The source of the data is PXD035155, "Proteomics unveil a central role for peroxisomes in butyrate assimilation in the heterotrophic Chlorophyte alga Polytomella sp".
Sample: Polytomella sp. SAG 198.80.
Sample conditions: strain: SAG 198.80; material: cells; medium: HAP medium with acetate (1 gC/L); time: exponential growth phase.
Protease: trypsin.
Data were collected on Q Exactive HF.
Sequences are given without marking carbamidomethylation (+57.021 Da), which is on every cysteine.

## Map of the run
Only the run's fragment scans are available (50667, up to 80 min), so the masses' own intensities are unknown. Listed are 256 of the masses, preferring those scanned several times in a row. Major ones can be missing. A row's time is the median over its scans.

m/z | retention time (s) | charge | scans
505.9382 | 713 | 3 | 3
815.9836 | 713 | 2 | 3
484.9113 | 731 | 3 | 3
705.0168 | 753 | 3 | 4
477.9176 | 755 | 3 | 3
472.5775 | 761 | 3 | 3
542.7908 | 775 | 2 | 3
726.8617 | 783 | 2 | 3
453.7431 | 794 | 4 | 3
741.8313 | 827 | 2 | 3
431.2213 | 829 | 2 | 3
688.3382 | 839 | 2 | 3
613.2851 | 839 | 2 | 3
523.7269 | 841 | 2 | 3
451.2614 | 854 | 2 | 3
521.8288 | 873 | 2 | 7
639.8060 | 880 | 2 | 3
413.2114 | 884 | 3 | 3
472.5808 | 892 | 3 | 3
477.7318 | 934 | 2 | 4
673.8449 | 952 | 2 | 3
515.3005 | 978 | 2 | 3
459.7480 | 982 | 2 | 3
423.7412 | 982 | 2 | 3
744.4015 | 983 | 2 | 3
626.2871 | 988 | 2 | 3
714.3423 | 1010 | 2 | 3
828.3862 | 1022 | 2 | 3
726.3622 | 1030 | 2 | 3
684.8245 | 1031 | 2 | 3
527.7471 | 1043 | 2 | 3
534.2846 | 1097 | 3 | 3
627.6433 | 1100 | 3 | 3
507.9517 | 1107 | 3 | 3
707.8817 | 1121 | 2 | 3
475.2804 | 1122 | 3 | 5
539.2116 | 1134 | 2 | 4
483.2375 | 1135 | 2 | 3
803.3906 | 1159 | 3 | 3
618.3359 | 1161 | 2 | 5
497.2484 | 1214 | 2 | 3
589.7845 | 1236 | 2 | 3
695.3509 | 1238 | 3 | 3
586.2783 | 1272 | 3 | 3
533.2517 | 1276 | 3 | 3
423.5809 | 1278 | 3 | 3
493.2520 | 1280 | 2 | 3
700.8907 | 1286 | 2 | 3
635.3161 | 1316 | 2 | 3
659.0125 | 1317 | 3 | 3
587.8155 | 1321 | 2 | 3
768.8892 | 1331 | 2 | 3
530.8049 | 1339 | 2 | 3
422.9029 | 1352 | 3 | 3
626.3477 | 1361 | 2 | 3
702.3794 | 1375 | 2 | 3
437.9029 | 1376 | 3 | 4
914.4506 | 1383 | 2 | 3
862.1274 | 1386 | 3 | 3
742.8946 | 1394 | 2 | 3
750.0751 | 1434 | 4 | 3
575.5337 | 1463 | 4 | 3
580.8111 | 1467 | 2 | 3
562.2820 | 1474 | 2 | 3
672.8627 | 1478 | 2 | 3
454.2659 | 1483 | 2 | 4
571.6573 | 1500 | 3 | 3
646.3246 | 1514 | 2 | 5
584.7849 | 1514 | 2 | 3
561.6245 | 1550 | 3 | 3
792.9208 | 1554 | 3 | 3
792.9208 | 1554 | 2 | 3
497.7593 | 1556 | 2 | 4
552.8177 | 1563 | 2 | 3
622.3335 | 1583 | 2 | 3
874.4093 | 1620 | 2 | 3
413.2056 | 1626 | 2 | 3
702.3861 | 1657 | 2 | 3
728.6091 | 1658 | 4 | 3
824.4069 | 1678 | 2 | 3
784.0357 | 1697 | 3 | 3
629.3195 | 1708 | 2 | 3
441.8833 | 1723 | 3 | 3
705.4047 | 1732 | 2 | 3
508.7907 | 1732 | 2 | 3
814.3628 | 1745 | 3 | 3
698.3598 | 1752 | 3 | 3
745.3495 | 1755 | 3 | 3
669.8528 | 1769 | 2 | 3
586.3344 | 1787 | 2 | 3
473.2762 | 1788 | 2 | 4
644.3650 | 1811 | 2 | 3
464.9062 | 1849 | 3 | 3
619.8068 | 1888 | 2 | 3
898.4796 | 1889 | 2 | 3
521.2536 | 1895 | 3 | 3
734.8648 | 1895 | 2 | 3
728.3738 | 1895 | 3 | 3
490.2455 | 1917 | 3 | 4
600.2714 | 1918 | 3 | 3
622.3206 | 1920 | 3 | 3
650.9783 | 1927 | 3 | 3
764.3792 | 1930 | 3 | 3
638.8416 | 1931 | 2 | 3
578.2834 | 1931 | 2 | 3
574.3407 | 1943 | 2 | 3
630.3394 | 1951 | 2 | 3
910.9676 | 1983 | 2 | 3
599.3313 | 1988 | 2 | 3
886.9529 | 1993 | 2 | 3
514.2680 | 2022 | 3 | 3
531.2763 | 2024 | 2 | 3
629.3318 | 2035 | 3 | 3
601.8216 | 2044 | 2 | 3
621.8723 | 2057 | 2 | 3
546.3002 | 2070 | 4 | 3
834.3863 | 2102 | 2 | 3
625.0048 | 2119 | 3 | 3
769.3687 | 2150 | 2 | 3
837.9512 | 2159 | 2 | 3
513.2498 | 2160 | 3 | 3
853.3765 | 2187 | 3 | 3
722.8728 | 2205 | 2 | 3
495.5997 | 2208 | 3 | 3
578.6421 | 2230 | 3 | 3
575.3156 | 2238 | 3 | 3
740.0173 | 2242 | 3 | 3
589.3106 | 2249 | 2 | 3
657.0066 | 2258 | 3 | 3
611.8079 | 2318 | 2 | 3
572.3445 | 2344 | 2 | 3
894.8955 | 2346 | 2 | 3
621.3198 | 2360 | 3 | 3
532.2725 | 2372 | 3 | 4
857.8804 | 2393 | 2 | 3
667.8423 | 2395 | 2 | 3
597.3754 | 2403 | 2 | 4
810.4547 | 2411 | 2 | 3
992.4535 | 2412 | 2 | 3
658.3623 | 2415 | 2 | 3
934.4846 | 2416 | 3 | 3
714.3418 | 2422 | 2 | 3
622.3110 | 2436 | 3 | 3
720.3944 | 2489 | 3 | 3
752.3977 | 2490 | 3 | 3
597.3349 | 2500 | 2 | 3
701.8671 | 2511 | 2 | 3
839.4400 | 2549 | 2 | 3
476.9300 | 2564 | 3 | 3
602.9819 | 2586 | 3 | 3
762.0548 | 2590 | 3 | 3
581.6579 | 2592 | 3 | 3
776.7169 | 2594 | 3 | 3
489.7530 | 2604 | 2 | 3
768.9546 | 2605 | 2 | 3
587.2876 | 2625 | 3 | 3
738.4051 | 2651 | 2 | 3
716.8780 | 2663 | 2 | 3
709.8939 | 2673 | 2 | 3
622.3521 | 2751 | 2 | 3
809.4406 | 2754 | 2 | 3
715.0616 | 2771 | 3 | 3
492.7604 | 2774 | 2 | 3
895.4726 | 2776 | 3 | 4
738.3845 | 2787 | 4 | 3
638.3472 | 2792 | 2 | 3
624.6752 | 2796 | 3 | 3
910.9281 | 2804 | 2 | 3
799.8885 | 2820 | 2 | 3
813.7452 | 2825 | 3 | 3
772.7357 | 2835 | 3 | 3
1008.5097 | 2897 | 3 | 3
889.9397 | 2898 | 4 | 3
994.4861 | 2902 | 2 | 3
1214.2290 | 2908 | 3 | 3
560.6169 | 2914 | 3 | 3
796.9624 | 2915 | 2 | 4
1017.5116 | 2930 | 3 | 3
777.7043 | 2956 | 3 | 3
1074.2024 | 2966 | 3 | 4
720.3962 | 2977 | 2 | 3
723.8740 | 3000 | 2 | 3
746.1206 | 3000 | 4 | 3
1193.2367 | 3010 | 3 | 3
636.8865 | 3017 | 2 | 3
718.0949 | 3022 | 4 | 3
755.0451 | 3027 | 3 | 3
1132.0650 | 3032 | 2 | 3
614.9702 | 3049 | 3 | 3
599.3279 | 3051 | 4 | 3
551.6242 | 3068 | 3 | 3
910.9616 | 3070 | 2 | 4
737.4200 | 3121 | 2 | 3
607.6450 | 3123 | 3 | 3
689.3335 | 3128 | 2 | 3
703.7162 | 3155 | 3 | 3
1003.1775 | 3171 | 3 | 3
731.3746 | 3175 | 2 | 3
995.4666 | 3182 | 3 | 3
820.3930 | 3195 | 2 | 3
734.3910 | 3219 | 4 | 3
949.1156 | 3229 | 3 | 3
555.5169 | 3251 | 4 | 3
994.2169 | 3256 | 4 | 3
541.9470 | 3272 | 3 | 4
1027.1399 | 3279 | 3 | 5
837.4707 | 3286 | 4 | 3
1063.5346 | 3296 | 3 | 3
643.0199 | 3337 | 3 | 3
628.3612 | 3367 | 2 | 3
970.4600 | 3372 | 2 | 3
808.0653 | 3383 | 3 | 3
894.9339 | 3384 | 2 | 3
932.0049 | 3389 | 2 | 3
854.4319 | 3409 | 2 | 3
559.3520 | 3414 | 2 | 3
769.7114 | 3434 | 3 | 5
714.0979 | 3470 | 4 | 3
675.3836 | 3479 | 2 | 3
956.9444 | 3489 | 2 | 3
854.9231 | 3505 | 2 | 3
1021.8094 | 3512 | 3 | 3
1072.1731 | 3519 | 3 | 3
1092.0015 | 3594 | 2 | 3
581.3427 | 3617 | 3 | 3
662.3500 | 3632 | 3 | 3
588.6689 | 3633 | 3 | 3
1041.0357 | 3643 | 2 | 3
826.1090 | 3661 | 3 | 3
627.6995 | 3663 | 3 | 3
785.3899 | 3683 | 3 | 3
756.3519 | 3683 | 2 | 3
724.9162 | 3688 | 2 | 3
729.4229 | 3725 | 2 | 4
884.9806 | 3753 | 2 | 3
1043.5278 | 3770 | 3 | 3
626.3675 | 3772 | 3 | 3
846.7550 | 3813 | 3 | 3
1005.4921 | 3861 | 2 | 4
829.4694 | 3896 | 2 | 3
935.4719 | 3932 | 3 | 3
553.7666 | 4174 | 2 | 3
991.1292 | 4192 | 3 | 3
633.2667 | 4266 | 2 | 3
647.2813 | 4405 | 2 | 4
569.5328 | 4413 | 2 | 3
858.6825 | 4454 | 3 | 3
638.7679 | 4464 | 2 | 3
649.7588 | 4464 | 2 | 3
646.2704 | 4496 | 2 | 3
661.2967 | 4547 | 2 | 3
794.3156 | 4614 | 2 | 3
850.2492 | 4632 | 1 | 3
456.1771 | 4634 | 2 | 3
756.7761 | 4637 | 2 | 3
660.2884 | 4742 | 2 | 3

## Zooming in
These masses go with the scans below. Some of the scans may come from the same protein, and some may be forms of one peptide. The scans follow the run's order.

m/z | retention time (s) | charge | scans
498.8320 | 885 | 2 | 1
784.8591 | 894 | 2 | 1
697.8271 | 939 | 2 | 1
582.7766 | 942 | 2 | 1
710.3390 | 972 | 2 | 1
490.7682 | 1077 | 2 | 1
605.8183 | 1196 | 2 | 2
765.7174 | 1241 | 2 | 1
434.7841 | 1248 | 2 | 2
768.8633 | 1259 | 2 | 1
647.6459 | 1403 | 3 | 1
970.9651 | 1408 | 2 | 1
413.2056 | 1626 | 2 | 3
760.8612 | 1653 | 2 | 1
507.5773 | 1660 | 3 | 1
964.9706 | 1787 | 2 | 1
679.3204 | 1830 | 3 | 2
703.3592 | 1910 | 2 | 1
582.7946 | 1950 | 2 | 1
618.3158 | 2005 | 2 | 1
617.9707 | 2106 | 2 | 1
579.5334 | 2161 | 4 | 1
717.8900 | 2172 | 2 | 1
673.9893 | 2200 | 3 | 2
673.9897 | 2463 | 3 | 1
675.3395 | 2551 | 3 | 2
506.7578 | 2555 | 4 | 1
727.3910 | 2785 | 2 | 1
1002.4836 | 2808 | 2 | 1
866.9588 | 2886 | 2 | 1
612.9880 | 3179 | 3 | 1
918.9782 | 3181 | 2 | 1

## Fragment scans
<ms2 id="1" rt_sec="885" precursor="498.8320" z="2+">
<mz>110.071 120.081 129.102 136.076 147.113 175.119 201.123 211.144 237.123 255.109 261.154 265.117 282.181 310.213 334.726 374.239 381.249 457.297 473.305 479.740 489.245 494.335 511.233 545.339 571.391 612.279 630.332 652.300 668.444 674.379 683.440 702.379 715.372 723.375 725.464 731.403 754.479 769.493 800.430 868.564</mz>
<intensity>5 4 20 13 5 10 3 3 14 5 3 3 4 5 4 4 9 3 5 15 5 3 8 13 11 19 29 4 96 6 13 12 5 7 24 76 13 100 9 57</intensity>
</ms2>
Marked peaks:
| m/z | ion |
|---|---|
| 175.119 | y1 |
| 571.391 | y5 |
| 668.444 | y6 |
| 334.726 | y6 2+ |
| 769.493 | y7 |
| 868.564 | y8 |
| 211.144 | b2-NH3 |
| 201.123 | internal VT |
| 282.181 | internal PAI |
| 381.249 | internal PAIV |
| 494.335 | internal PAIVI |
Top candidate: KVTPAIVIR
Chance of being right: 0.99
Close rivals: none in contention
From: 60S ribosomal protein L23 (PPAR00522_LOCUS13739, A0A7S0YIV3, Polytomella parva)

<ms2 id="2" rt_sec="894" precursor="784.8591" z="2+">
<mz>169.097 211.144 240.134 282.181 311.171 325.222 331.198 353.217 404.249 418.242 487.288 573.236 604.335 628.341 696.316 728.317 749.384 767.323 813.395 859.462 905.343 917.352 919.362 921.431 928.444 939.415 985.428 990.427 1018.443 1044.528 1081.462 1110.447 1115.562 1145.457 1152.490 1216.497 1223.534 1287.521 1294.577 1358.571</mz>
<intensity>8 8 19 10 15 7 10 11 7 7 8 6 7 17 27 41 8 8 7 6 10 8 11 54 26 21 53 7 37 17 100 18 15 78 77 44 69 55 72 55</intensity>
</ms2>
Marked peaks:
| m/z | ion |
|---|---|
| 404.249 | y4 |
| 985.428 | y9 |
| 1145.457 | y10 |
| 573.236 | y10 2+ |
| 1216.497 | y11 |
| 1287.521 | y12 |
| 1358.571 | y13 |
| 728.317 | y14 2+ |
| 211.144 | b2 |
| 282.181 | b3 |
| 353.217 | b4 |
| 919.362 | b9 |
| 1018.443 | b10 |
| 487.288 | y5-CH4SO |
| 749.384 | y7-CH4SO |
| 921.431 | y9-CH4SO |
| 1081.462 | y10-CH4SO |
| 1223.534 | y12-CH4SO |
| 1294.577 | y13-CH4SO |
| 696.316 | y14-CH4SO 2+ |
| 325.222 | a4 |
| 240.134 | internal PAA |
| 311.171 | internal PAAA |
Top candidate: LPAAACGDM(diox)VM(ox)ASVK
Chance of being right: 0.90
Close rivals: none in contention
From: 60S ribosomal protein L23 (PPAR00522_LOCUS13739, A0A7S0YIV3, Polytomella parva)

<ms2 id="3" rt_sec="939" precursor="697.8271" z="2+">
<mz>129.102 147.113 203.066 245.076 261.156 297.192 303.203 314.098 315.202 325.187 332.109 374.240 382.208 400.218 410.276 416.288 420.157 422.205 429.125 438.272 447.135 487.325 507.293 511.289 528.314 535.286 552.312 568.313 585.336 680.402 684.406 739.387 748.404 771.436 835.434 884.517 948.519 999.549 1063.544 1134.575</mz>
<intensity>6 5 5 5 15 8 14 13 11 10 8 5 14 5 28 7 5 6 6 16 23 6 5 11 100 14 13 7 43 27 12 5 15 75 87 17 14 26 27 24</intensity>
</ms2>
Marked peaks:
| m/z | ion |
|---|---|
| 147.113 | y1 |
| 303.203 | y3 |
| 416.288 | y4 |
| 487.325 | y5 |
| 748.404 | y7 |
| 835.434 | y8 |
| 948.519 | y9 |
| 1063.544 | y10 |
| 203.066 | b2 |
| 332.109 | b3 |
| 447.135 | b4 |
| 129.102 | y1-H2O |
| 684.406 | y7-CH4SO |
| 771.436 | y8-CH4SO |
| 884.517 | y9-CH4SO |
| 999.549 | y10-CH4SO |
| 314.098 | b3-H2O |
| 429.125 | b4-H2O |
| 420.157 | internal SNM(ox)A |
Top candidate: DSEDISNM(ox)AIGVK
Chance of being right: 0.99
Close rivals: none in contention
From: 4-hydroxy-4-methyl-2-oxoglutarate aldolase (PPAR00522_LOCUS21019, A0A7S0VJ91, Polytomella parva)

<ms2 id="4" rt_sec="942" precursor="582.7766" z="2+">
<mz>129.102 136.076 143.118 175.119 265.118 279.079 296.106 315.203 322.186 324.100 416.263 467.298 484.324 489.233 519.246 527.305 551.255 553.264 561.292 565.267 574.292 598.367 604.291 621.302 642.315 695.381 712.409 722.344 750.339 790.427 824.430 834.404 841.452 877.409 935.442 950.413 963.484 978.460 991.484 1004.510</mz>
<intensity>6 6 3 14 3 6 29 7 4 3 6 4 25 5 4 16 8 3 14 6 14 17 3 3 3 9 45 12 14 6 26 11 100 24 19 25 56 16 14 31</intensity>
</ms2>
Marked peaks:
| m/z | ion |
|---|---|
| 175.119 | y1 |
| 484.324 | y4 |
| 598.367 | y5 |
| 712.409 | y6 |
| 841.452 | y7 |
| 1004.510 | y8 |
| 324.100 | b2 |
| 467.298 | y4-NH3 |
| 695.381 | y6-NH3 |
| 824.430 | y7-NH3 |
| 296.106 | a2 |
| 136.076 | imm. Y |
Top candidate: CYENNPLVR
Chance of being right: 0.99
Close rivals: none in contention
From: 4-hydroxy-4-methyl-2-oxoglutarate aldolase (PPAR00522_LOCUS21019, A0A7S0VJ91, Polytomella parva)

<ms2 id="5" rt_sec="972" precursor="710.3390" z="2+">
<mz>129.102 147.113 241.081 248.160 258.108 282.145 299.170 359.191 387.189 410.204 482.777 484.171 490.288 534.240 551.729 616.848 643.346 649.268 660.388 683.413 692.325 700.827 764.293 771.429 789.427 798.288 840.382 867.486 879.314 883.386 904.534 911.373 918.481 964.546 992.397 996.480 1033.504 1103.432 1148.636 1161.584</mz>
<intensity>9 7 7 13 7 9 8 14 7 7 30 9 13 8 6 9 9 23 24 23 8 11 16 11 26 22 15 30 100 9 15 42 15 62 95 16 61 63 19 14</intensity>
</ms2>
Marked peaks:
| m/z | ion |
|---|---|
| 147.113 | y1 |
| 248.160 | y2 |
| 490.288 | y4 |
| 660.388 | y6 |
| 789.427 | y7 |
| 918.481 | y8 |
| 1033.504 | y9 |
| 258.108 | b2 |
| 129.102 | y1-H2O |
| 359.191 | y3-H2O |
| 771.429 | y7-H2O |
| 241.081 | b2-NH3 |
| 484.171 | b4-NH3 |
| 798.288 | b7-H2O |
| 911.373 | b8-H2O |
| 700.827 | precursor-H2O 2+ |
Top candidate: QEQDEEGLLETK picked at isotope +1
Chance of being right: 0.99
Close rivals: none in contention
From: Phospholipase/carboxylesterase/thioesterase domain-containing protein (PPAR00522_LOCUS14008, A0A7S0V353, Polytomella parva)

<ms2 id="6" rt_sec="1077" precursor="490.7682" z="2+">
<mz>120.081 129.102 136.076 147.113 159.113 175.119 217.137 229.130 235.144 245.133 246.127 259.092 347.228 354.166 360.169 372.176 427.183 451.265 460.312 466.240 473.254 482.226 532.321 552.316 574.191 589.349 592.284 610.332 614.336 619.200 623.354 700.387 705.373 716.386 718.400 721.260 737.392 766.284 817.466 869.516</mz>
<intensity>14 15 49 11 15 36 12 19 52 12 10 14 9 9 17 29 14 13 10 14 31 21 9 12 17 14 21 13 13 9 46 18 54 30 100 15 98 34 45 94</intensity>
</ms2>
Marked peaks:
| m/z | ion |
|---|---|
| 147.113 | y1 |
| 347.228 | y3 |
| 460.312 | y4 |
| 589.349 | y5 |
| 718.400 | y6 |
| 817.466 | y7 |
| 129.102 | y1-H2O |
| 700.387 | y6-H2O |
| 235.144 | a2 |
| 354.166 | internal EEL-H2O |
| 372.176 | internal EEL |
| 136.076 | imm. Y |
Top candidate: YVEELISK
Chance of being right: 0.98
Close rivals: none in contention
From: Phospholipase/carboxylesterase/thioesterase domain-containing protein (PPAR00522_LOCUS14008, A0A7S0V353, Polytomella parva)

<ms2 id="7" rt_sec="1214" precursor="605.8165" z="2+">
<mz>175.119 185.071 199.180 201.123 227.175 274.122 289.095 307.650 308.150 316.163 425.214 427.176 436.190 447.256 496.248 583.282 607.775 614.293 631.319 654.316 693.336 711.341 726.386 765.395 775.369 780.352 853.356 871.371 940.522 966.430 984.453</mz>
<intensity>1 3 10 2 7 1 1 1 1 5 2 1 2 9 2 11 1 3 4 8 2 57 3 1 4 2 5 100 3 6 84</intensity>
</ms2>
Marked peaks:
| m/z | ion |
|---|---|
| 175.119 | y1 |
| 425.214 | y3 |
| 496.248 | y4 |
| 583.282 | y5 |
| 654.316 | y6 |
| 711.341 | y7 |
| 871.371 | y8 |
| 436.190 | y8 2+ |
| 984.453 | y9 |
| 227.175 | b2 |
| 693.336 | y7-H2O |
| 853.356 | y8-H2O |
| 199.180 | a2 |
| 274.122 | internal IC |
| 289.095 | internal CGA |
Top candidate: LIICGASAYSR
Chance of being right: 0.99
Close rivals: none in contention
From: Serine hydroxymethyltransferase (PPAR00522_LOCUS6047, A0A7S0YGU1, Polytomella parva)

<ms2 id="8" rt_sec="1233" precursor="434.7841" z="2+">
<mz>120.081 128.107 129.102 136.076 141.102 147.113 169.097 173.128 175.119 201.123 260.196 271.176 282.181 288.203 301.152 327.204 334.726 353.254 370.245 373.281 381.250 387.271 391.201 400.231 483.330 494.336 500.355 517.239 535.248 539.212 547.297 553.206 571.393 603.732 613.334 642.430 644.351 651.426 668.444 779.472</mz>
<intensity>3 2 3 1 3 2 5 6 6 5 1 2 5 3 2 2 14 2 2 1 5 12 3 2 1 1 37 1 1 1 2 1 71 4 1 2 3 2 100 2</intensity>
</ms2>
Against scan 1, this peptide measures about 128.10 Da lighter. Recurring here: scan 1's y1, y5, y6 and y6 2+.
Marked peaks:
| m/z | ion |
|---|---|
| 175.119 | y1 |
| 288.203 | y2 |
| 387.271 | y3 |
| 500.355 | y4 |
| 571.393 | y5 |
| 668.444 | y6 |
| 334.726 | y6 2+ |
| 201.123 | b2 |
| 271.176 | y2-NH3 |
| 370.245 | y3-NH3 |
| 483.330 | y4-NH3 |
| 173.128 | a2 |
| 141.102 | internal PA-CO |
| 169.097 | internal PA |
| 282.181 | internal PAI |
| 381.250 | internal PAIV |
| 494.336 | internal PAIVI |
Top candidate: VTPAIVIR
Chance of being right: 0.99
Close rivals: none in contention
From: 60S ribosomal protein L23 (PPAR00522_LOCUS13739, A0A7S0YIV3, Polytomella parva)

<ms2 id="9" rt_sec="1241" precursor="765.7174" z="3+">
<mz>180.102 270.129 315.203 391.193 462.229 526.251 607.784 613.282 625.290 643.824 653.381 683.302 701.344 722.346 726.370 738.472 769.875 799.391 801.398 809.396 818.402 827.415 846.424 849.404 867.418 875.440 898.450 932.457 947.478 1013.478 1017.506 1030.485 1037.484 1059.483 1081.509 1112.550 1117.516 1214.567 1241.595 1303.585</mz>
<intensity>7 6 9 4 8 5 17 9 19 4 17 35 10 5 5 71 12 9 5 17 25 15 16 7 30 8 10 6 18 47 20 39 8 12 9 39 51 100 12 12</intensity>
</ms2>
Marked peaks:
| m/z | ion |
|---|---|
| 315.203 | y3 |
| 799.391 | y7 |
| 701.344 | y13 2+ |
| 769.875 | y14 2+ |
| 818.402 | y15 2+ |
| 932.457 | y17 2+ |
| 1017.506 | y19 2+ |
| 391.193 | y7-H2O 2+ |
| 809.396 | y15-H2O 2+ |
| 875.440 | b8-H2O |
| 849.404 | b16-H2O 2+ |
Top candidate: IM(ox)GLDLPHGGHLTHGYYTPAK picked at isotope +1
Chance of being right: 0.90
Close rivals: none in contention
From: Serine hydroxymethyltransferase (PPAR00522_LOCUS6047, A0A7S0YGU1, Polytomella parva)

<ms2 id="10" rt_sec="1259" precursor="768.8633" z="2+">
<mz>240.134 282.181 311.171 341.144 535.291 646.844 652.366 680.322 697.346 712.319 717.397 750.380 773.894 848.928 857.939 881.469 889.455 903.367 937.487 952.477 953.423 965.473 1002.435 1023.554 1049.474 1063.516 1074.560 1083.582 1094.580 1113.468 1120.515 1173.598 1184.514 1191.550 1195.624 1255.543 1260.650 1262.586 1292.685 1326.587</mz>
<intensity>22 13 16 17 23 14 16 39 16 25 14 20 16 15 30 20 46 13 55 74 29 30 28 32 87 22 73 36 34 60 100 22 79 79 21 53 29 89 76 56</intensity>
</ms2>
Compared with scan 2, the neutral mass is about 31.99 Da lighter. The peaks in common include that scan's b3. Shifted by that mass, divided by the ion's charge: that scan's y10 to 1113.468, y11 to 1184.514, y12 to 1255.543, y13 to 1326.587, y14 2+ to 712.319.
Marked peaks:
| m/z | ion |
|---|---|
| 535.291 | y5 |
| 1113.468 | y10 |
| 1184.514 | y11 |
| 1255.543 | y12 |
| 1326.587 | y13 |
| 712.319 | y14 2+ |
| 282.181 | b3 |
| 903.367 | b9 |
| 1002.435 | b10 |
| 717.397 | y7-CH4SO |
| 1049.474 | y10-CH4SO |
| 1120.515 | y11-CH4SO |
| 1191.550 | y12-CH4SO |
| 1262.586 | y13-CH4SO |
| 680.322 | y14-CH4SO 2+ |
| 240.134 | internal PAA |
| 311.171 | internal PAAA |
Top candidate: LPAAACGDM(ox)VMASVK
Chance of being right: 0.99
Close rivals: none in contention
From: 60S ribosomal protein L23 (PPAR00522_LOCUS13739, A0A7S0YIV3, Polytomella parva)

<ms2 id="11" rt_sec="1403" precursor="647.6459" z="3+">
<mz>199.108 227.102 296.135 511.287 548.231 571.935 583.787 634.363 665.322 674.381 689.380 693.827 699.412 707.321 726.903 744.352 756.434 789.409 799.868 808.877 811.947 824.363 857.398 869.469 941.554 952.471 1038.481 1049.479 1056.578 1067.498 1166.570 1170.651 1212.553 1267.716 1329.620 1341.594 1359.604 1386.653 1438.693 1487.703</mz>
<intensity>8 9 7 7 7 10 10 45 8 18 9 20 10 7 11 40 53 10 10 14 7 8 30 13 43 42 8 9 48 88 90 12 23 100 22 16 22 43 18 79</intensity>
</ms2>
Marked peaks:
| m/z | ion |
|---|---|
| 674.381 | y5 |
| 789.409 | y6 |
| 952.471 | y7 |
| 1067.498 | y8 |
| 1166.570 | y9 |
| 583.787 | y9 2+ |
| 1329.620 | y10 |
| 665.322 | y10 2+ |
| 1386.653 | y11 |
| 693.827 | y11 2+ |
| 1487.703 | y12 |
| 744.352 | y12 2+ |
| 808.877 | y13 2+ |
| 857.398 | y14 2+ |
| 571.935 | y14 3+ |
| 1049.479 | y8-H2O |
| 799.868 | y13-H2O 2+ |
| 199.108 | internal PE-CO |
| 227.102 | internal PE |
| 548.231 | internal PETGY |
Top candidate: LNPETGYVDYDRLEEK
Chance of being right: 0.99
Close rivals: none in contention
From: Serine hydroxymethyltransferase (PPAR00522_LOCUS6047, A0A7S0YGU1, Polytomella parva)

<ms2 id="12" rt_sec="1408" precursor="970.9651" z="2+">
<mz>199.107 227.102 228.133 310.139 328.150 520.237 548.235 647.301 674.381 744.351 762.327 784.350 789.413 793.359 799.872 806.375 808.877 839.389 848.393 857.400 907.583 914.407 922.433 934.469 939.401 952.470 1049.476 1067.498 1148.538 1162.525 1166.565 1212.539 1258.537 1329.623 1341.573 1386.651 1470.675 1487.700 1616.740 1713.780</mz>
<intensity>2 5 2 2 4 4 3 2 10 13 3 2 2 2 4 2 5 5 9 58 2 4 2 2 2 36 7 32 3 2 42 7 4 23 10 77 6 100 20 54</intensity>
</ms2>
The same neutral mass as scan 11, at another charge and at about the same time. Shared peaks include scan 11's y8, y9, y10, y11, y12, y12 2+, y13 2+ and y14 2+.
Marked peaks:
| m/z | ion |
|---|---|
| 674.381 | y5 |
| 789.413 | y6 |
| 952.470 | y7 |
| 1067.498 | y8 |
| 1166.565 | y9 |
| 1329.623 | y10 |
| 1386.651 | y11 |
| 1487.700 | y12 |
| 744.351 | y12 2+ |
| 1616.740 | y13 |
| 808.877 | y13 2+ |
| 1713.780 | y14 |
| 857.400 | y14 2+ |
| 228.133 | b2 |
| 934.469 | y7-H2O |
| 1049.476 | y8-H2O |
| 1470.675 | y12-NH3 |
| 799.872 | y13-H2O 2+ |
| 848.393 | y14-H2O 2+ |
| 199.107 | internal PE-CO |
| 227.102 | internal PE |
| 310.139 | internal PET-H2O |
| 328.150 | internal PET |
| 548.235 | internal PETGY |
| 647.301 | internal PETGYV |
Top candidate: LNPETGYVDYDRLEEK
Chance of being right: 0.99
Close rivals: none in contention
From: Serine hydroxymethyltransferase (PPAR00522_LOCUS6047, A0A7S0YGU1, Polytomella parva)

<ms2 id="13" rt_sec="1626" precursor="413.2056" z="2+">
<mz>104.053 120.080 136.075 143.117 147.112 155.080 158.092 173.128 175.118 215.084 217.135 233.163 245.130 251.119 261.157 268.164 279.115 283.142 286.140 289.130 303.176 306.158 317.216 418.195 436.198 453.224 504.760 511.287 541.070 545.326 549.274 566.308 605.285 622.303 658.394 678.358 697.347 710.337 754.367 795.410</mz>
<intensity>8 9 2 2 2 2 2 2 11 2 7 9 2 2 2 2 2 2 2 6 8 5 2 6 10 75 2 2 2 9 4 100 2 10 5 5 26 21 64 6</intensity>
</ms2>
Marked peaks:
| m/z | ion |
|---|---|
| 175.118 | y1 |
| 306.158 | y2 |
| 453.224 | y3 |
| 566.308 | y4 |
| 697.347 | y5 |
| 754.367 | y6 |
| 158.092 | y1-NH3 |
| 289.130 | y2-NH3 |
| 436.198 | y3-NH3 |
| 217.135 | internal MI-CO |
| 233.163 | internal IF-CO |
| 245.130 | internal MI |
| 251.119 | internal FM-CO |
| 261.157 | internal IF |
| 279.115 | internal FM |
| 104.053 | imm. M |
| 120.080 | imm. F |
Top candidate: AGMIFMR
Chance of being right: 0.99
Close rivals: none in contention
From: Serine hydroxymethyltransferase (PPAR00522_LOCUS6047, A0A7S0YGU1, Polytomella parva)

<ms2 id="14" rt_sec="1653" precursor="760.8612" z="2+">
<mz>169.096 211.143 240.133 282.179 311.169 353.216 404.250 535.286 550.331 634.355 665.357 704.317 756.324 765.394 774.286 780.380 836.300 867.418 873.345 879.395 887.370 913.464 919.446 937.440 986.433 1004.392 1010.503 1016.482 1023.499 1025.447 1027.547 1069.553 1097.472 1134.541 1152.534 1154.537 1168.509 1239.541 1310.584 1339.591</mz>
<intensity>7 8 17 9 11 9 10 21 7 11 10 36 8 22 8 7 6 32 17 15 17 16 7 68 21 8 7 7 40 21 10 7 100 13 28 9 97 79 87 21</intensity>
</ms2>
Compared with scan 10, the neutral mass is about 16.00 Da lighter. Recurring here: scan 10's b3 and y5. Moved by the same mass: scan 10's b9 to 887.370, b10 to 986.433, y10 to 1097.472, y11 to 1168.509, y12 to 1239.541.
Marked peaks:
| m/z | ion |
|---|---|
| 404.250 | y4 |
| 535.286 | y5 |
| 634.355 | y6 |
| 765.394 | y7 |
| 937.440 | y9 |
| 1097.472 | y10 |
| 1168.509 | y11 |
| 1239.541 | y12 |
| 1310.584 | y13 |
| 704.317 | y14 2+ |
| 211.143 | b2 |
| 282.179 | b3 |
| 353.216 | b4 |
| 756.324 | b8 |
| 887.370 | b9 |
| 986.433 | b10 |
| 169.096 | internal PA |
| 240.133 | internal PAA |
| 311.169 | internal PAAA |
Top candidate: LPAAACGDMVMASVK
Chance of being right: 0.99
Close rivals: none in contention
From: 60S ribosomal protein L23 (PPAR00522_LOCUS13739, A0A7S0YIV3, Polytomella parva)
Likely also present: ELKDKEGLDVEGVSDDVIYR, charge 3, m/z 760.38; its peaks: y4 550.331, y5 665.357, y6 780.380, y7 867.418, y9 1023.499

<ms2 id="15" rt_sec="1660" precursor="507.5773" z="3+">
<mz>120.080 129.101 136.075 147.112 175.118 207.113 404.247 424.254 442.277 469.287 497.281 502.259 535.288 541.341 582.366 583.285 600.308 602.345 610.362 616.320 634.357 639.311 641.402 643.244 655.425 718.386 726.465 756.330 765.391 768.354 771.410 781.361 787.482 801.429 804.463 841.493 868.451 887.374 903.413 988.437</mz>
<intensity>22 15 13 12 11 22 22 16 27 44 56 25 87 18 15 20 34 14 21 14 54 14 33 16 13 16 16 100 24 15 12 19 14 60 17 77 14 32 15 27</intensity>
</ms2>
Same neutral mass as scan 14, at another charge and at about the same time. Shared peaks include scan 14's b8, b9, y4, y5, y6 and y7.
Marked peaks:
| m/z | ion |
|---|---|
| 147.112 | y1 |
| 404.247 | y4 |
| 535.288 | y5 |
| 634.357 | y6 |
| 765.391 | y7 |
| 424.254 | b5 |
| 756.330 | b8 |
| 887.374 | b9 |
| 129.101 | y1-H2O |
Top candidate: LPAAACGDMVMASVK
Chance of being right: 0.90
Close rivals: none in contention
From: 60S ribosomal protein L23 (PPAR00522_LOCUS13739, A0A7S0YIV3, Polytomella parva)

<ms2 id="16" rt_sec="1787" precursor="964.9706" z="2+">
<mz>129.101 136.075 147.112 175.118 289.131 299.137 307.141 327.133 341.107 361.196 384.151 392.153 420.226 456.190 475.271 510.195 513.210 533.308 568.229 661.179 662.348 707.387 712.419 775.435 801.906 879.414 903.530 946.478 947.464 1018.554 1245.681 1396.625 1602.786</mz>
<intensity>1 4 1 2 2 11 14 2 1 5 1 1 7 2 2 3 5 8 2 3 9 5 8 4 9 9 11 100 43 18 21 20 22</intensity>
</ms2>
Marked peaks:
| m/z | ion |
|---|---|
| 147.112 | y1 |
| 307.141 | y2 |
| 420.226 | y3 |
| 533.308 | y4 |
| 662.348 | y5 |
| 775.435 | y6 |
| 903.530 | y7 |
| 1018.554 | y8 |
| 1245.681 | y10 |
| 1602.786 | y14 |
| 801.906 | y14 2+ |
| 327.133 | b2 |
| 384.151 | b3 |
| 1396.625 | b12 |
| 129.101 | y1-H2O |
| 289.131 | y2-H2O |
| 299.137 | a2 |
| 392.153 | internal YGGN |
| 136.075 | imm. Y |
Top candidate: YYGGNENIDKIELLCK
Chance of being right: 0.99
Close rivals: none in contention
From: Serine hydroxymethyltransferase (PPAR00522_LOCUS6047, A0A7S0YGU1, Polytomella parva)

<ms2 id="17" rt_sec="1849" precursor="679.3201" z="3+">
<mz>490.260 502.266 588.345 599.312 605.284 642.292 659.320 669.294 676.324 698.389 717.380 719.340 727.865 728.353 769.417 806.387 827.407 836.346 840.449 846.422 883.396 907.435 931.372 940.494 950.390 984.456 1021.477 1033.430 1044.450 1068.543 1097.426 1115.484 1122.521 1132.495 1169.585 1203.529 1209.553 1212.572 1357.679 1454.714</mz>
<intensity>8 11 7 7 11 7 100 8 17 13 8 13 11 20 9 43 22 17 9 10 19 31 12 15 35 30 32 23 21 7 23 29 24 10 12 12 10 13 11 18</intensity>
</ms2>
Marked peaks:
| m/z | ion |
|---|---|
| 490.260 | y5 |
| 605.284 | y6 |
| 676.324 | y7 |
| 836.346 | y8 |
| 950.390 | y9 |
| 1097.426 | y10 |
| 719.340 | y14 2+ |
| 502.266 | b5 |
| 599.312 | b6 |
| 698.389 | b7 |
| 769.417 | b8 |
| 840.449 | b9 |
| 1033.430 | y10-CH4SO |
| 1132.495 | y11-CH4SO |
| 1203.529 | y12-CH4SO |
| 1068.543 | b11-H2O |
Top candidate: M(ox)ALGLPVAAVM(ox)NCADNTGAK
Chance of being right: 0.99
Close rivals: none in contention
From: 60S ribosomal protein L23 (PPAR00522_LOCUS13739, A0A7S0YIV3, Polytomella parva)
Likely also present: FSTNTFPSWNR, charge 2, m/z 678.82; its peaks: y5 659.320, y6 806.387, y7 907.435, y8 1021.477, y9 1122.521, y10 1209.553

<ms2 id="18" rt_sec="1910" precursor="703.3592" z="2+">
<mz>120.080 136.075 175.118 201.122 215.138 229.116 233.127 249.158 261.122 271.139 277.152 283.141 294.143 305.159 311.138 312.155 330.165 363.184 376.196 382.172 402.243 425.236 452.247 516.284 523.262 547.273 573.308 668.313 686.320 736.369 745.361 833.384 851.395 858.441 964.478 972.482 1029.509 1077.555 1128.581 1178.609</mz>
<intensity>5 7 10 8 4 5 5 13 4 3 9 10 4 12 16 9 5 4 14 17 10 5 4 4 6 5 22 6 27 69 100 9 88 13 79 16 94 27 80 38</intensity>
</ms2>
Marked peaks:
| m/z | ion |
|---|---|
| 175.118 | y1 |
| 402.243 | y3 |
| 745.361 | y6 |
| 858.441 | y7 |
| 972.482 | y8 |
| 1029.509 | y9 |
| 1128.581 | y10 |
| 277.152 | b2 |
| 249.158 | a2 |
| 271.139 | internal VGN |
| 136.075 | imm. Y |
Top candidate: IYVGNLPMDVQR picked at isotope +1
Chance of being right: 0.99
Close rivals: none in contention
From: RRM domain-containing protein (PPAR00522_LOCUS14944, A0A7S0YK93, Polytomella parva)

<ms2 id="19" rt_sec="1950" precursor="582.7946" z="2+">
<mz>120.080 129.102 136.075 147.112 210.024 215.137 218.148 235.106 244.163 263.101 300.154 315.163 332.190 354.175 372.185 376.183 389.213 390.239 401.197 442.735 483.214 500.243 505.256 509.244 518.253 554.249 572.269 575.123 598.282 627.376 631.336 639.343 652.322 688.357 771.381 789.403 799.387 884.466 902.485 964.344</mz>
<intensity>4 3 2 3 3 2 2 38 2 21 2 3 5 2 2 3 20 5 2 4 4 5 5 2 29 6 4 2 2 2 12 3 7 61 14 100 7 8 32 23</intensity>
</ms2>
Marked peaks:
| m/z | ion |
|---|---|
| 147.112 | y1 |
| 218.148 | y2 |
| 332.190 | y3 |
| 389.213 | y4 |
| 518.253 | y5 |
| 631.336 | y6 |
| 688.357 | y7 |
| 789.403 | y8 |
| 902.485 | y9 |
| 263.101 | b2 |
| 376.183 | b3 |
| 129.102 | y1-H2O |
| 315.163 | y3-NH3 |
| 372.185 | y4-NH3 |
| 500.243 | y5-H2O |
| 235.106 | a2 |
| 215.137 | internal LT |
| 300.154 | internal GIE |
| 401.197 | internal TGIE |
| 120.080 | imm. F |
Top candidate: DFLTGIEGNAK
Chance of being right: 0.99
Close rivals: none in contention
From: Serine hydroxymethyltransferase (PPAR00522_LOCUS6047, A0A7S0YGU1, Polytomella parva)

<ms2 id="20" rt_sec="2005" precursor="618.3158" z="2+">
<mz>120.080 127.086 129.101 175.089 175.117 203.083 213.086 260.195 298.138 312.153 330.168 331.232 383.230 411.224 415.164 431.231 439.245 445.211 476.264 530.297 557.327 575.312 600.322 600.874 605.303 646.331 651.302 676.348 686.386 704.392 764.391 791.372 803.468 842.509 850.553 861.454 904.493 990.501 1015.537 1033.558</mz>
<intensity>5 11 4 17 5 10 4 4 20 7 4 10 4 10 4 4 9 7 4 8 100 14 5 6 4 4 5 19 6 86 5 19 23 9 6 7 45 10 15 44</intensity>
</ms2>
Marked peaks:
| m/z | ion |
|---|---|
| 260.195 | y2 |
| 331.232 | y3 |
| 557.327 | y5 |
| 704.392 | y6 |
| 803.468 | y7 |
| 1033.558 | y9 |
| 203.083 | b2 |
| 129.101 | y1-H2O |
| 686.386 | y6-H2O |
| 1015.537 | y9-H2O |
| 415.164 | b4-H2O |
| 175.089 | a2 |
| 298.138 | internal PEA |
| 411.224 | internal PEAL |
| 120.080 | imm. F |
Top candidate: AMETVFPEALK
Chance of being right: 0.99
Close rivals: none in contention
From: Serine hydroxymethyltransferase (PPAR00522_LOCUS6047, A0A7S0YGU1, Polytomella parva)

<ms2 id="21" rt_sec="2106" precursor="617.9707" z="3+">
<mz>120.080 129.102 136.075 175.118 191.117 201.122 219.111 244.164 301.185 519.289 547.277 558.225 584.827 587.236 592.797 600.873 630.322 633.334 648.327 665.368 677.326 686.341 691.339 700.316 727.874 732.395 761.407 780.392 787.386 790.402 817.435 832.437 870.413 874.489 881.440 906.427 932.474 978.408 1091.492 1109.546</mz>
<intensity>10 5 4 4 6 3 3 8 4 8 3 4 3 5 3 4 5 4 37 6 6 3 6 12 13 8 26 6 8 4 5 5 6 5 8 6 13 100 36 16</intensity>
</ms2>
Marked peaks:
| m/z | ion |
|---|---|
| 175.118 | y1 |
| 519.289 | y4 |
| 648.327 | y5 |
| 761.407 | y6 |
| 874.489 | y7 |
| 633.334 | y10 2+ |
| 587.236 | b5 |
| 700.316 | b6 |
| 978.408 | b8 |
| 1091.492 | b9 |
| 630.322 | y5-H2O |
| 136.075 | imm. Y |
Top candidate: DADREIYDLIESEKR
Chance of being right: 0.99
Close rivals: none in contention
From: Serine hydroxymethyltransferase (PPAR00522_LOCUS6047, A0A7S0YGU1, Polytomella parva)

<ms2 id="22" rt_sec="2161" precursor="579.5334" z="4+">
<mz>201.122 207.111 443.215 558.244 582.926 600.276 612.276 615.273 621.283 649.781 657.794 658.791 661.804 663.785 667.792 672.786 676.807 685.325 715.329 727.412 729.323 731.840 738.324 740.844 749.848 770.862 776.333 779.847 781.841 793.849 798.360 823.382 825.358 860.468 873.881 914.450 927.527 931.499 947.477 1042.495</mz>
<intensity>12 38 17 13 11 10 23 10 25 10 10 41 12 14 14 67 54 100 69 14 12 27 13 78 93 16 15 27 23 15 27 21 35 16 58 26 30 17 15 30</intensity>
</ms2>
Marked peaks:
| m/z | ion |
|---|---|
| 443.215 | y3 |
| 558.244 | y4 |
| 914.450 | y7 |
| 1042.495 | y8 |
| 738.324 | y11 2+ |
| 781.841 | y12 2+ |
| 825.358 | y13 2+ |
| 873.881 | y14 2+ |
| 582.926 | y14 3+ |
| 729.323 | y11-H2O 2+ |
Top candidate: AIITGLPSSCSWQDLKDHMR
Chance of being right: 0.90
Close rivals: none in contention
From: RRM domain-containing protein (PPAR00522_LOCUS14944, A0A7S0YK93, Polytomella parva)

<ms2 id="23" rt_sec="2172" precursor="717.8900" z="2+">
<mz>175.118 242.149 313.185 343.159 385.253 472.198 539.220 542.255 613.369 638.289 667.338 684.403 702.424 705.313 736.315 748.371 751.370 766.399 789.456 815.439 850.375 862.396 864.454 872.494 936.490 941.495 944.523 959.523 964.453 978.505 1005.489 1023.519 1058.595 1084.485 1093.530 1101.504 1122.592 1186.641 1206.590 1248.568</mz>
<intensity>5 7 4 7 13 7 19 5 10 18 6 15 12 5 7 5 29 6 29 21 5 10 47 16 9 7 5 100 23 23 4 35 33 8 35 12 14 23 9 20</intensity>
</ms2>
Marked peaks:
| m/z | ion |
|---|---|
| 175.118 | y1 |
| 385.253 | y3 |
| 702.424 | y6 |
| 789.456 | y7 |
| 936.490 | y8 |
| 1023.519 | y9 |
| 1122.592 | y10 |
| 242.149 | b3 |
| 313.185 | b4 |
| 872.494 | y8-CH4SO |
| 959.523 | y9-CH4SO |
| 1058.595 | y10-CH4SO |
Top candidate: LAGAVSM(ox)SGFLPLR
Chance of being right: 0.99
Close rivals: none in contention
From: Phospholipase/carboxylesterase/thioesterase domain-containing protein (PPAR00522_LOCUS14008, A0A7S0V353, Polytomella parva)

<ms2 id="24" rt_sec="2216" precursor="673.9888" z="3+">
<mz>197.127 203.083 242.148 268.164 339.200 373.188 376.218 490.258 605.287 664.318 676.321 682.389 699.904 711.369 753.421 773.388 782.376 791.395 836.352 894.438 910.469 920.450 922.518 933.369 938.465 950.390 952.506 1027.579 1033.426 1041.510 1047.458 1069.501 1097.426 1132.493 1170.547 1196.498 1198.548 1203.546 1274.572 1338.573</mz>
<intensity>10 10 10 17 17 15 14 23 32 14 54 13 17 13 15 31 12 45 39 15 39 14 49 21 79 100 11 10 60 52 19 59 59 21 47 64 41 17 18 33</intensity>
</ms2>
Compared with scan 17, this peptide measures about 15.99 Da lighter. Shared peaks include scan 17's y5, y6, y7, y8, y9 and y10. Moved by the same mass: that scan's b7 to 682.389, b8 to 753.421.
Marked peaks:
| m/z | ion |
|---|---|
| 376.218 | y4 |
| 490.258 | y5 |
| 605.287 | y6 |
| 676.321 | y7 |
| 836.352 | y8 |
| 950.390 | y9 |
| 1097.426 | y10 |
| 1196.498 | y11 |
| 1338.573 | y13 |
| 203.083 | b2 |
| 373.188 | b4 |
| 682.389 | b7 |
| 753.421 | b8 |
| 933.369 | y9-NH3 |
| 1033.426 | y10-CH4SO |
| 1132.493 | y11-CH4SO |
| 1274.572 | y13-CH4SO |
| 242.148 | internal ALG |
| 268.164 | internal GLP |
| 339.200 | internal PVAA |
Top candidate: MALGLPVAAVM(ox)NCADNTGAK
Chance of being right: 0.99
Close rivals: none in contention
From: 60S ribosomal protein L23 (PPAR00522_LOCUS13739, A0A7S0YIV3, Polytomella parva)

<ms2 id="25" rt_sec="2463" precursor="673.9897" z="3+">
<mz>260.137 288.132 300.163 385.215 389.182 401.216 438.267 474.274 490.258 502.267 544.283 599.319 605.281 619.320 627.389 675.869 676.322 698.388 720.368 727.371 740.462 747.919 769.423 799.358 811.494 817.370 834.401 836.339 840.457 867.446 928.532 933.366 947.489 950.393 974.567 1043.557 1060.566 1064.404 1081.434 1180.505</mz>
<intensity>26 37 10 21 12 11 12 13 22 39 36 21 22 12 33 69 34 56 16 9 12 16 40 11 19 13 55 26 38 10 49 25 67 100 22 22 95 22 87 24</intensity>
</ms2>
The same precursor as scan 24, but 4 min later. A modification may sit on another residue here, which would move the fragments between the two sites. Shared peaks include that scan's y5, y6, y7 and y9.
Marked peaks:
| m/z | ion |
|---|---|
| 490.258 | y5 |
| 605.281 | y6 |
| 676.322 | y7 |
| 950.393 | y9 |
| 1081.434 | y10 |
| 1180.505 | y11 |
| 389.182 | b4 |
| 502.267 | b5 |
| 599.319 | b6 |
| 698.388 | b7 |
| 769.423 | b8 |
| 840.457 | b9 |
| 933.366 | y9-NH3 |
| 1064.404 | y10-NH3 |
| 438.267 | b5-CH4SO |
| 474.274 | a5 |
Top candidate: M(ox)ALGLPVAAVMNCADNTGAK
Chance of being right: 0.99
Close rivals: none in contention
From: 60S ribosomal protein L23 (PPAR00522_LOCUS13739, A0A7S0YIV3, Polytomella parva)

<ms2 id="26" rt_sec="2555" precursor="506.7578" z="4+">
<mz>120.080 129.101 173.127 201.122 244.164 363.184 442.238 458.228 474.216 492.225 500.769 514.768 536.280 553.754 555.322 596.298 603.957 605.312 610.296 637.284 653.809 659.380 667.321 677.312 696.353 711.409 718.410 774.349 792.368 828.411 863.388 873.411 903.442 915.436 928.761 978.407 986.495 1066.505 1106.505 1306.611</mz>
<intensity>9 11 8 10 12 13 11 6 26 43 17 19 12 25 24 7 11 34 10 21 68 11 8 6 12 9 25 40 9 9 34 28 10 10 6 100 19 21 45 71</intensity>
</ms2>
Marked peaks:
| m/z | ion |
|---|---|
| 363.184 | y3 |
| 492.225 | y4 |
| 605.312 | y5 |
| 201.122 | b2 |
| 915.436 | b8 |
| 458.228 | b8 2+ |
| 514.768 | b9 2+ |
| 596.298 | b10 2+ |
| 1306.611 | b11 |
| 653.809 | b11 2+ |
| 129.101 | y1-H2O |
| 474.216 | y4-H2O |
| 903.442 | y15-H2O 2+ |
| 173.127 | a2 |
Top candidate: SLKDADREIYDLIESEK
Chance of being right: 0.99
Close rivals: none in contention
From: Serine hydroxymethyltransferase (PPAR00522_LOCUS6047, A0A7S0YGU1, Polytomella parva)
Likely also present: LDISVLVHGEFER, charge 3, m/z 505.27; its peaks: y5 637.284, y6 774.349, y7 873.411, y8 986.495

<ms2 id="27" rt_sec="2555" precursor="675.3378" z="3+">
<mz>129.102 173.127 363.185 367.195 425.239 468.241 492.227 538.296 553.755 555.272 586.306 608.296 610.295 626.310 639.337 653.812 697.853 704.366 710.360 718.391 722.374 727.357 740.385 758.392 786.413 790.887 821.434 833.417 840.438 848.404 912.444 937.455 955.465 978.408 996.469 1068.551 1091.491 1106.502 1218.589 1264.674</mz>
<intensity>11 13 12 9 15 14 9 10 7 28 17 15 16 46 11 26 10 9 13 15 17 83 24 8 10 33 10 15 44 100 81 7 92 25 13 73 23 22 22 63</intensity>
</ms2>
Same neutral mass as scan 26, in a different charge state and at about the same time. The peaks in common include that scan's b11 2+, y3 and y4.
Marked peaks:
| m/z | ion |
|---|---|
| 363.185 | y3 |
| 492.227 | y4 |
| 718.391 | y6 |
| 833.417 | y7 |
| 996.469 | y8 |
| 697.853 | y11 2+ |
| 790.887 | y13 2+ |
| 848.404 | y14 2+ |
| 912.444 | y15 2+ |
| 786.413 | b7 |
| 653.812 | b11 2+ |
| 710.360 | b12 2+ |
| 129.102 | y1-H2O |
| 758.392 | b13-NH3 2+ |
| 173.127 | a2 |
Top candidate: SLKDADREIYDLIESEK
Chance of being right: 0.99
Close rivals: none in contention
From: Serine hydroxymethyltransferase (PPAR00522_LOCUS6047, A0A7S0YGU1, Polytomella parva)

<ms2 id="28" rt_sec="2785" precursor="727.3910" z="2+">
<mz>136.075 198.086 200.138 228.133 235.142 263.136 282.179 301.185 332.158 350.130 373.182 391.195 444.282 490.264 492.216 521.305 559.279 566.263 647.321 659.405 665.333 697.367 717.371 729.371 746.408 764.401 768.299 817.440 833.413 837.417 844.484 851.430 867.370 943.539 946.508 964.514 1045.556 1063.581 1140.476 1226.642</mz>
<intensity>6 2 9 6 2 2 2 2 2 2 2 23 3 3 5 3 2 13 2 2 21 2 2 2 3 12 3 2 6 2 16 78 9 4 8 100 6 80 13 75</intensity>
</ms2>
Marked peaks:
| m/z | ion |
|---|---|
| 566.263 | y5 |
| 665.333 | y6 |
| 764.401 | y7 |
| 851.430 | y8 |
| 964.514 | y9 |
| 1063.581 | y10 |
| 1226.642 | y11 |
| 228.133 | b2 |
| 391.195 | b3 |
| 490.264 | b4 |
| 492.216 | y4-NH3 |
| 647.321 | y6-H2O |
| 833.413 | y8-H2O |
| 946.508 | y9-H2O |
| 373.182 | b3-H2O |
| 200.138 | a2 |
| 235.142 | internal YV-CO |
| 263.136 | internal YV |
| 136.075 | imm. Y |
Top candidate: NLYVISVVGW(kyn)GSR
Chance of being right: 0.85
Close rivals: none in contention
From: 60S ribosomal protein L23 (PPAR00522_LOCUS13739, A0A7S0YIV3, Polytomella parva)

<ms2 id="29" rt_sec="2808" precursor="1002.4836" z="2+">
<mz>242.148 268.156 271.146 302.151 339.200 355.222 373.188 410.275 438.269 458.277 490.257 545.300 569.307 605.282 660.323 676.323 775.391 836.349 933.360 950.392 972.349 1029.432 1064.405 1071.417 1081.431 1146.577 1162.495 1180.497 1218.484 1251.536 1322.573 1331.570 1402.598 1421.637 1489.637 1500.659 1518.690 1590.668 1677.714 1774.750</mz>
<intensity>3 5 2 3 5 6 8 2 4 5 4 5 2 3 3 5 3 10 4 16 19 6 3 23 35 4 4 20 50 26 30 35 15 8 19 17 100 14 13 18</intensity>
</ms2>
Against scan 24, this peptide measures about 15.99 Da lighter. The peaks in common include that scan's b4, y5, y6, y7, y8 and y9. Shifted by that mass: that scan's y10 to 1081.431, y11 to 1180.497, y13 to 1322.573.
Marked peaks:
| m/z | ion |
|---|---|
| 490.257 | y5 |
| 605.282 | y6 |
| 676.323 | y7 |
| 836.349 | y8 |
| 950.392 | y9 |
| 1081.431 | y10 |
| 1180.497 | y11 |
| 1251.536 | y12 |
| 1322.573 | y13 |
| 1421.637 | y14 |
| 1518.690 | y15 |
| 373.188 | b4 |
| 933.360 | y9-NH3 |
| 1064.405 | y10-NH3 |
| 1162.495 | y11-H2O |
| 242.148 | internal ALG |
| 302.151 | internal AVM |
| 339.200 | internal PVAA |
| 438.269 | internal PVAAV |
| 569.307 | internal PVAAVM |
Top candidate: MALGLPVAAVMNCADNTGAK
Chance of being right: 0.99
Close rivals: none in contention
From: 60S ribosomal protein L23 (PPAR00522_LOCUS13739, A0A7S0YIV3, Polytomella parva)

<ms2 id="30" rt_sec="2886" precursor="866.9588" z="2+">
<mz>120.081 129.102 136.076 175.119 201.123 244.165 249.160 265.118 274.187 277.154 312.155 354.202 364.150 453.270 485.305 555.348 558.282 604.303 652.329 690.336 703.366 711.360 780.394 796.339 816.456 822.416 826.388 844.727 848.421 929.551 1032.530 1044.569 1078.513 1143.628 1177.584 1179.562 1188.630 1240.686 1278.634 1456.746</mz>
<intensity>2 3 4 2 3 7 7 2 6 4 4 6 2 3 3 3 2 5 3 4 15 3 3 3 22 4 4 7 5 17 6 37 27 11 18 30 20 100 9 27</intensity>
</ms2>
Marked peaks:
| m/z | ion |
|---|---|
| 175.119 | y1 |
| 274.187 | y2 |
| 604.303 | y5 |
| 703.366 | y6 |
| 816.456 | y7 |
| 929.551 | y8 |
| 1044.569 | y9 |
| 1143.628 | y10 |
| 1240.686 | y11 |
| 1456.746 | y13 |
| 277.154 | b2 |
| 249.160 | a2 |
| 312.155 | internal DPV |
| 136.076 | imm. Y |
Top candidate: YLTDPVDIIVQSDVR
Chance of being right: 0.99
Close rivals: none in contention
From: 4-hydroxy-4-methyl-2-oxoglutarate aldolase (PPAR00522_LOCUS21019, A0A7S0VJ91, Polytomella parva)

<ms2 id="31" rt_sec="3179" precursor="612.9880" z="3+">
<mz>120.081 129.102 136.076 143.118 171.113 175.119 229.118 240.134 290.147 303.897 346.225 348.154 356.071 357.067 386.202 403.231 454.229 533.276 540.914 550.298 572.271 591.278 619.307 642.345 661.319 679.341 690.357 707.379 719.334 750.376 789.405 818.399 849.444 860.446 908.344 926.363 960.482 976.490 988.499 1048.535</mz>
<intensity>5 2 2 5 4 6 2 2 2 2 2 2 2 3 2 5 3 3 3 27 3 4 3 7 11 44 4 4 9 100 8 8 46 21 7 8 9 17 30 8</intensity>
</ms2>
Marked peaks:
| m/z | ion |
|---|---|
| 175.119 | y1 |
| 290.147 | y2 |
| 403.231 | y3 |
| 550.298 | y4 |
| 679.341 | y5 |
| 750.376 | y6 |
| 849.444 | y7 |
| 1048.535 | y9 |
| 171.113 | b2 |
| 642.345 | b6 |
| 860.446 | b8 |
| 988.499 | b9 |
| 386.202 | y3-NH3 |
| 533.276 | y4-NH3 |
| 960.482 | y8-NH3 |
| 143.118 | a2 |
| 229.118 | internal VE |
| 348.154 | internal AEF |
| 120.081 | imm. F |
Top candidate: GLVEKDFAQVAEFLDR
Chance of being right: 0.99
Close rivals: none in contention
From: Serine hydroxymethyltransferase (PPAR00522_LOCUS6047, A0A7S0YGU1, Polytomella parva)

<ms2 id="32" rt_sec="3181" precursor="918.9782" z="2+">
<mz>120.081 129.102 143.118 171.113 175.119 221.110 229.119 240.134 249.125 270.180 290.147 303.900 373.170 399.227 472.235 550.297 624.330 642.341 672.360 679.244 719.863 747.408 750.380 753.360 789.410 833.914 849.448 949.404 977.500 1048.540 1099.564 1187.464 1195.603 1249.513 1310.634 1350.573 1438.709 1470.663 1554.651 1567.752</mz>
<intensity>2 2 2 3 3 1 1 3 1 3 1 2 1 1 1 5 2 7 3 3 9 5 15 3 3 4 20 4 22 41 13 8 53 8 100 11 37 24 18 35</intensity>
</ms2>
The same neutral mass as scan 31, at another charge and at about the same time. Shared peaks include that scan's b2, b6, y1, y2, y4, y6, y7 and y9.
Marked peaks:
| m/z | ion |
|---|---|
| 175.119 | y1 |
| 290.147 | y2 |
| 550.297 | y4 |
| 750.380 | y6 |
| 849.448 | y7 |
| 977.500 | y8 |
| 1048.540 | y9 |
| 1195.603 | y10 |
| 1310.634 | y11 |
| 1438.709 | y12 |
| 719.863 | y12 2+ |
| 1567.752 | y13 |
| 833.914 | y14 2+ |
| 171.113 | b2 |
| 270.180 | b3 |
| 399.227 | b4 |
| 642.341 | b6 |
| 789.410 | b7 |
| 624.330 | b6-H2O |
| 143.118 | a2 |
| 229.119 | internal VE |
| 373.170 | internal EKD |
| 472.235 | internal VEKD |
| 120.081 | imm. F |
Top candidate: GLVEKDFAQVAEFLDR
Chance of being right: 0.99
Close rivals: none in contention
From: Serine hydroxymethyltransferase (PPAR00522_LOCUS6047, A0A7S0YGU1, Polytomella parva)

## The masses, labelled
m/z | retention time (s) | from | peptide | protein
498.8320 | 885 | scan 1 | KVTPAIVIR | 60S ribosomal protein L23 (A0A7S0YIV3)
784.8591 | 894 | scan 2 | LPAAACGDM(diox)VM(ox)ASVK | 60S ribosomal protein L23 (A0A7S0YIV3)
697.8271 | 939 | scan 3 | DSEDISNM(ox)AIGVK | 4-hydroxy-4-methyl-2-oxoglutarate aldolase (A0A7S0VJ91)
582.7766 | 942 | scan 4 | CYENNPLVR | 4-hydroxy-4-methyl-2-oxoglutarate aldolase (A0A7S0VJ91)
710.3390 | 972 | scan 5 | QEQDEEGLLETK picked at isotope +1 | Phospholipase/carboxylesterase/thioesterase domain-containing protein (A0A7S0V353)
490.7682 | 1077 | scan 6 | YVEELISK | Phospholipase/carboxylesterase/thioesterase domain-containing protein (A0A7S0V353)
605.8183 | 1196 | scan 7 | LIICGASAYSR | Serine hydroxymethyltransferase (A0A7S0YGU1)
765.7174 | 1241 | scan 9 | IM(ox)GLDLPHGGHLTHGYYTPAK picked at isotope +1 | Serine hydroxymethyltransferase (A0A7S0YGU1)
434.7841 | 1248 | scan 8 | VTPAIVIR | 60S ribosomal protein L23 (A0A7S0YIV3)
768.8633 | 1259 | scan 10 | LPAAACGDM(ox)VMASVK | 60S ribosomal protein L23 (A0A7S0YIV3)
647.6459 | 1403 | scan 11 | LNPETGYVDYDRLEEK | Serine hydroxymethyltransferase (A0A7S0YGU1)
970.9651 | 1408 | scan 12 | LNPETGYVDYDRLEEK | Serine hydroxymethyltransferase (A0A7S0YGU1)
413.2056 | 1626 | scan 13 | AGMIFMR | Serine hydroxymethyltransferase (A0A7S0YGU1)
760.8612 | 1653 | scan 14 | LPAAACGDMVMASVK | 60S ribosomal protein L23 (A0A7S0YIV3)
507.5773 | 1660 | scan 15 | LPAAACGDMVMASVK | 60S ribosomal protein L23 (A0A7S0YIV3)
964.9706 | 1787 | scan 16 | YYGGNENIDKIELLCK | Serine hydroxymethyltransferase (A0A7S0YGU1)
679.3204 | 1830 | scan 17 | M(ox)ALGLPVAAVM(ox)NCADNTGAK | 60S ribosomal protein L23 (A0A7S0YIV3)
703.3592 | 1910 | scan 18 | IYVGNLPMDVQR picked at isotope +1 | RRM domain-containing protein (A0A7S0YK93)
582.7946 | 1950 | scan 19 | DFLTGIEGNAK | Serine hydroxymethyltransferase (A0A7S0YGU1)
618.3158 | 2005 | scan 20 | AMETVFPEALK | Serine hydroxymethyltransferase (A0A7S0YGU1)
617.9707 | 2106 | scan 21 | DADREIYDLIESEKR | Serine hydroxymethyltransferase (A0A7S0YGU1)
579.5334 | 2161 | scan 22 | AIITGLPSSCSWQDLKDHMR | RRM domain-containing protein (A0A7S0YK93)
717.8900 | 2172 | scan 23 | LAGAVSM(ox)SGFLPLR | Phospholipase/carboxylesterase/thioesterase domain-containing protein (A0A7S0V353)
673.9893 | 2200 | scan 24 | MALGLPVAAVM(ox)NCADNTGAK | 60S ribosomal protein L23 (A0A7S0YIV3)
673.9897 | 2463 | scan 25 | M(ox)ALGLPVAAVMNCADNTGAK | 60S ribosomal protein L23 (A0A7S0YIV3)
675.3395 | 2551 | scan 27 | SLKDADREIYDLIESEK | Serine hydroxymethyltransferase (A0A7S0YGU1)
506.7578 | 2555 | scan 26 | SLKDADREIYDLIESEK | Serine hydroxymethyltransferase (A0A7S0YGU1)
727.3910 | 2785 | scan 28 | NLYVISVVGW(kyn)GSR | 60S ribosomal protein L23 (A0A7S0YIV3)
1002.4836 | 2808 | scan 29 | MALGLPVAAVMNCADNTGAK | 60S ribosomal protein L23 (A0A7S0YIV3)
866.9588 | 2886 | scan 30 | YLTDPVDIIVQSDVR | 4-hydroxy-4-methyl-2-oxoglutarate aldolase (A0A7S0VJ91)
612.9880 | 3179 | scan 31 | GLVEKDFAQVAEFLDR | Serine hydroxymethyltransferase (A0A7S0YGU1)
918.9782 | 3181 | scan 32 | GLVEKDFAQVAEFLDR | Serine hydroxymethyltransferase (A0A7S0YGU1)

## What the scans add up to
- Scans 1, 2, 8, 10, 14, 15, 17, 24, 25, 28 and 29: 5 peptides of 60S ribosomal protein L23 (PPAR00522_LOCUS13739, A0A7S0YIV3, Polytomella parva). These scans cover residues 16-48, 52-66 and 75-83 of its 140 residues.
- Scans 3, 4 and 30: 3 peptides of 4-hydroxy-4-methyl-2-oxoglutarate aldolase (PPAR00522_LOCUS21019, A0A7S0VJ91, Polytomella parva). These scans cover residues 16-30, 54-62 and 112-124 of its 174 residues.
- Scans 5, 6 and 23: 3 peptides of Phospholipase/carboxylesterase/thioesterase domain-containing protein (PPAR00522_LOCUS14008, A0A7S0V353, Polytomella parva). These scans cover residues 124-135, 137-144 and 177-190 of its 265 residues.
- Scans 7, 9, 11, 12, 13, 16, 19, 20, 21, 26, 27, 31 and 32: 10 peptides of Serine hydroxymethyltransferase (PPAR00522_LOCUS6047, A0A7S0YGU1, Polytomella parva). These scans cover residues 6-34, 74-89, 130-150, 166-181, 189-199, 256-262, 408-423 and 441-451 of its 477 residues.
- Scans 18 and 22: 2 peptides of RRM domain-containing protein (PPAR00522_LOCUS14944, A0A7S0YK93, Polytomella parva). These scans cover residues 8-19 and 113-132 of its 330 residues.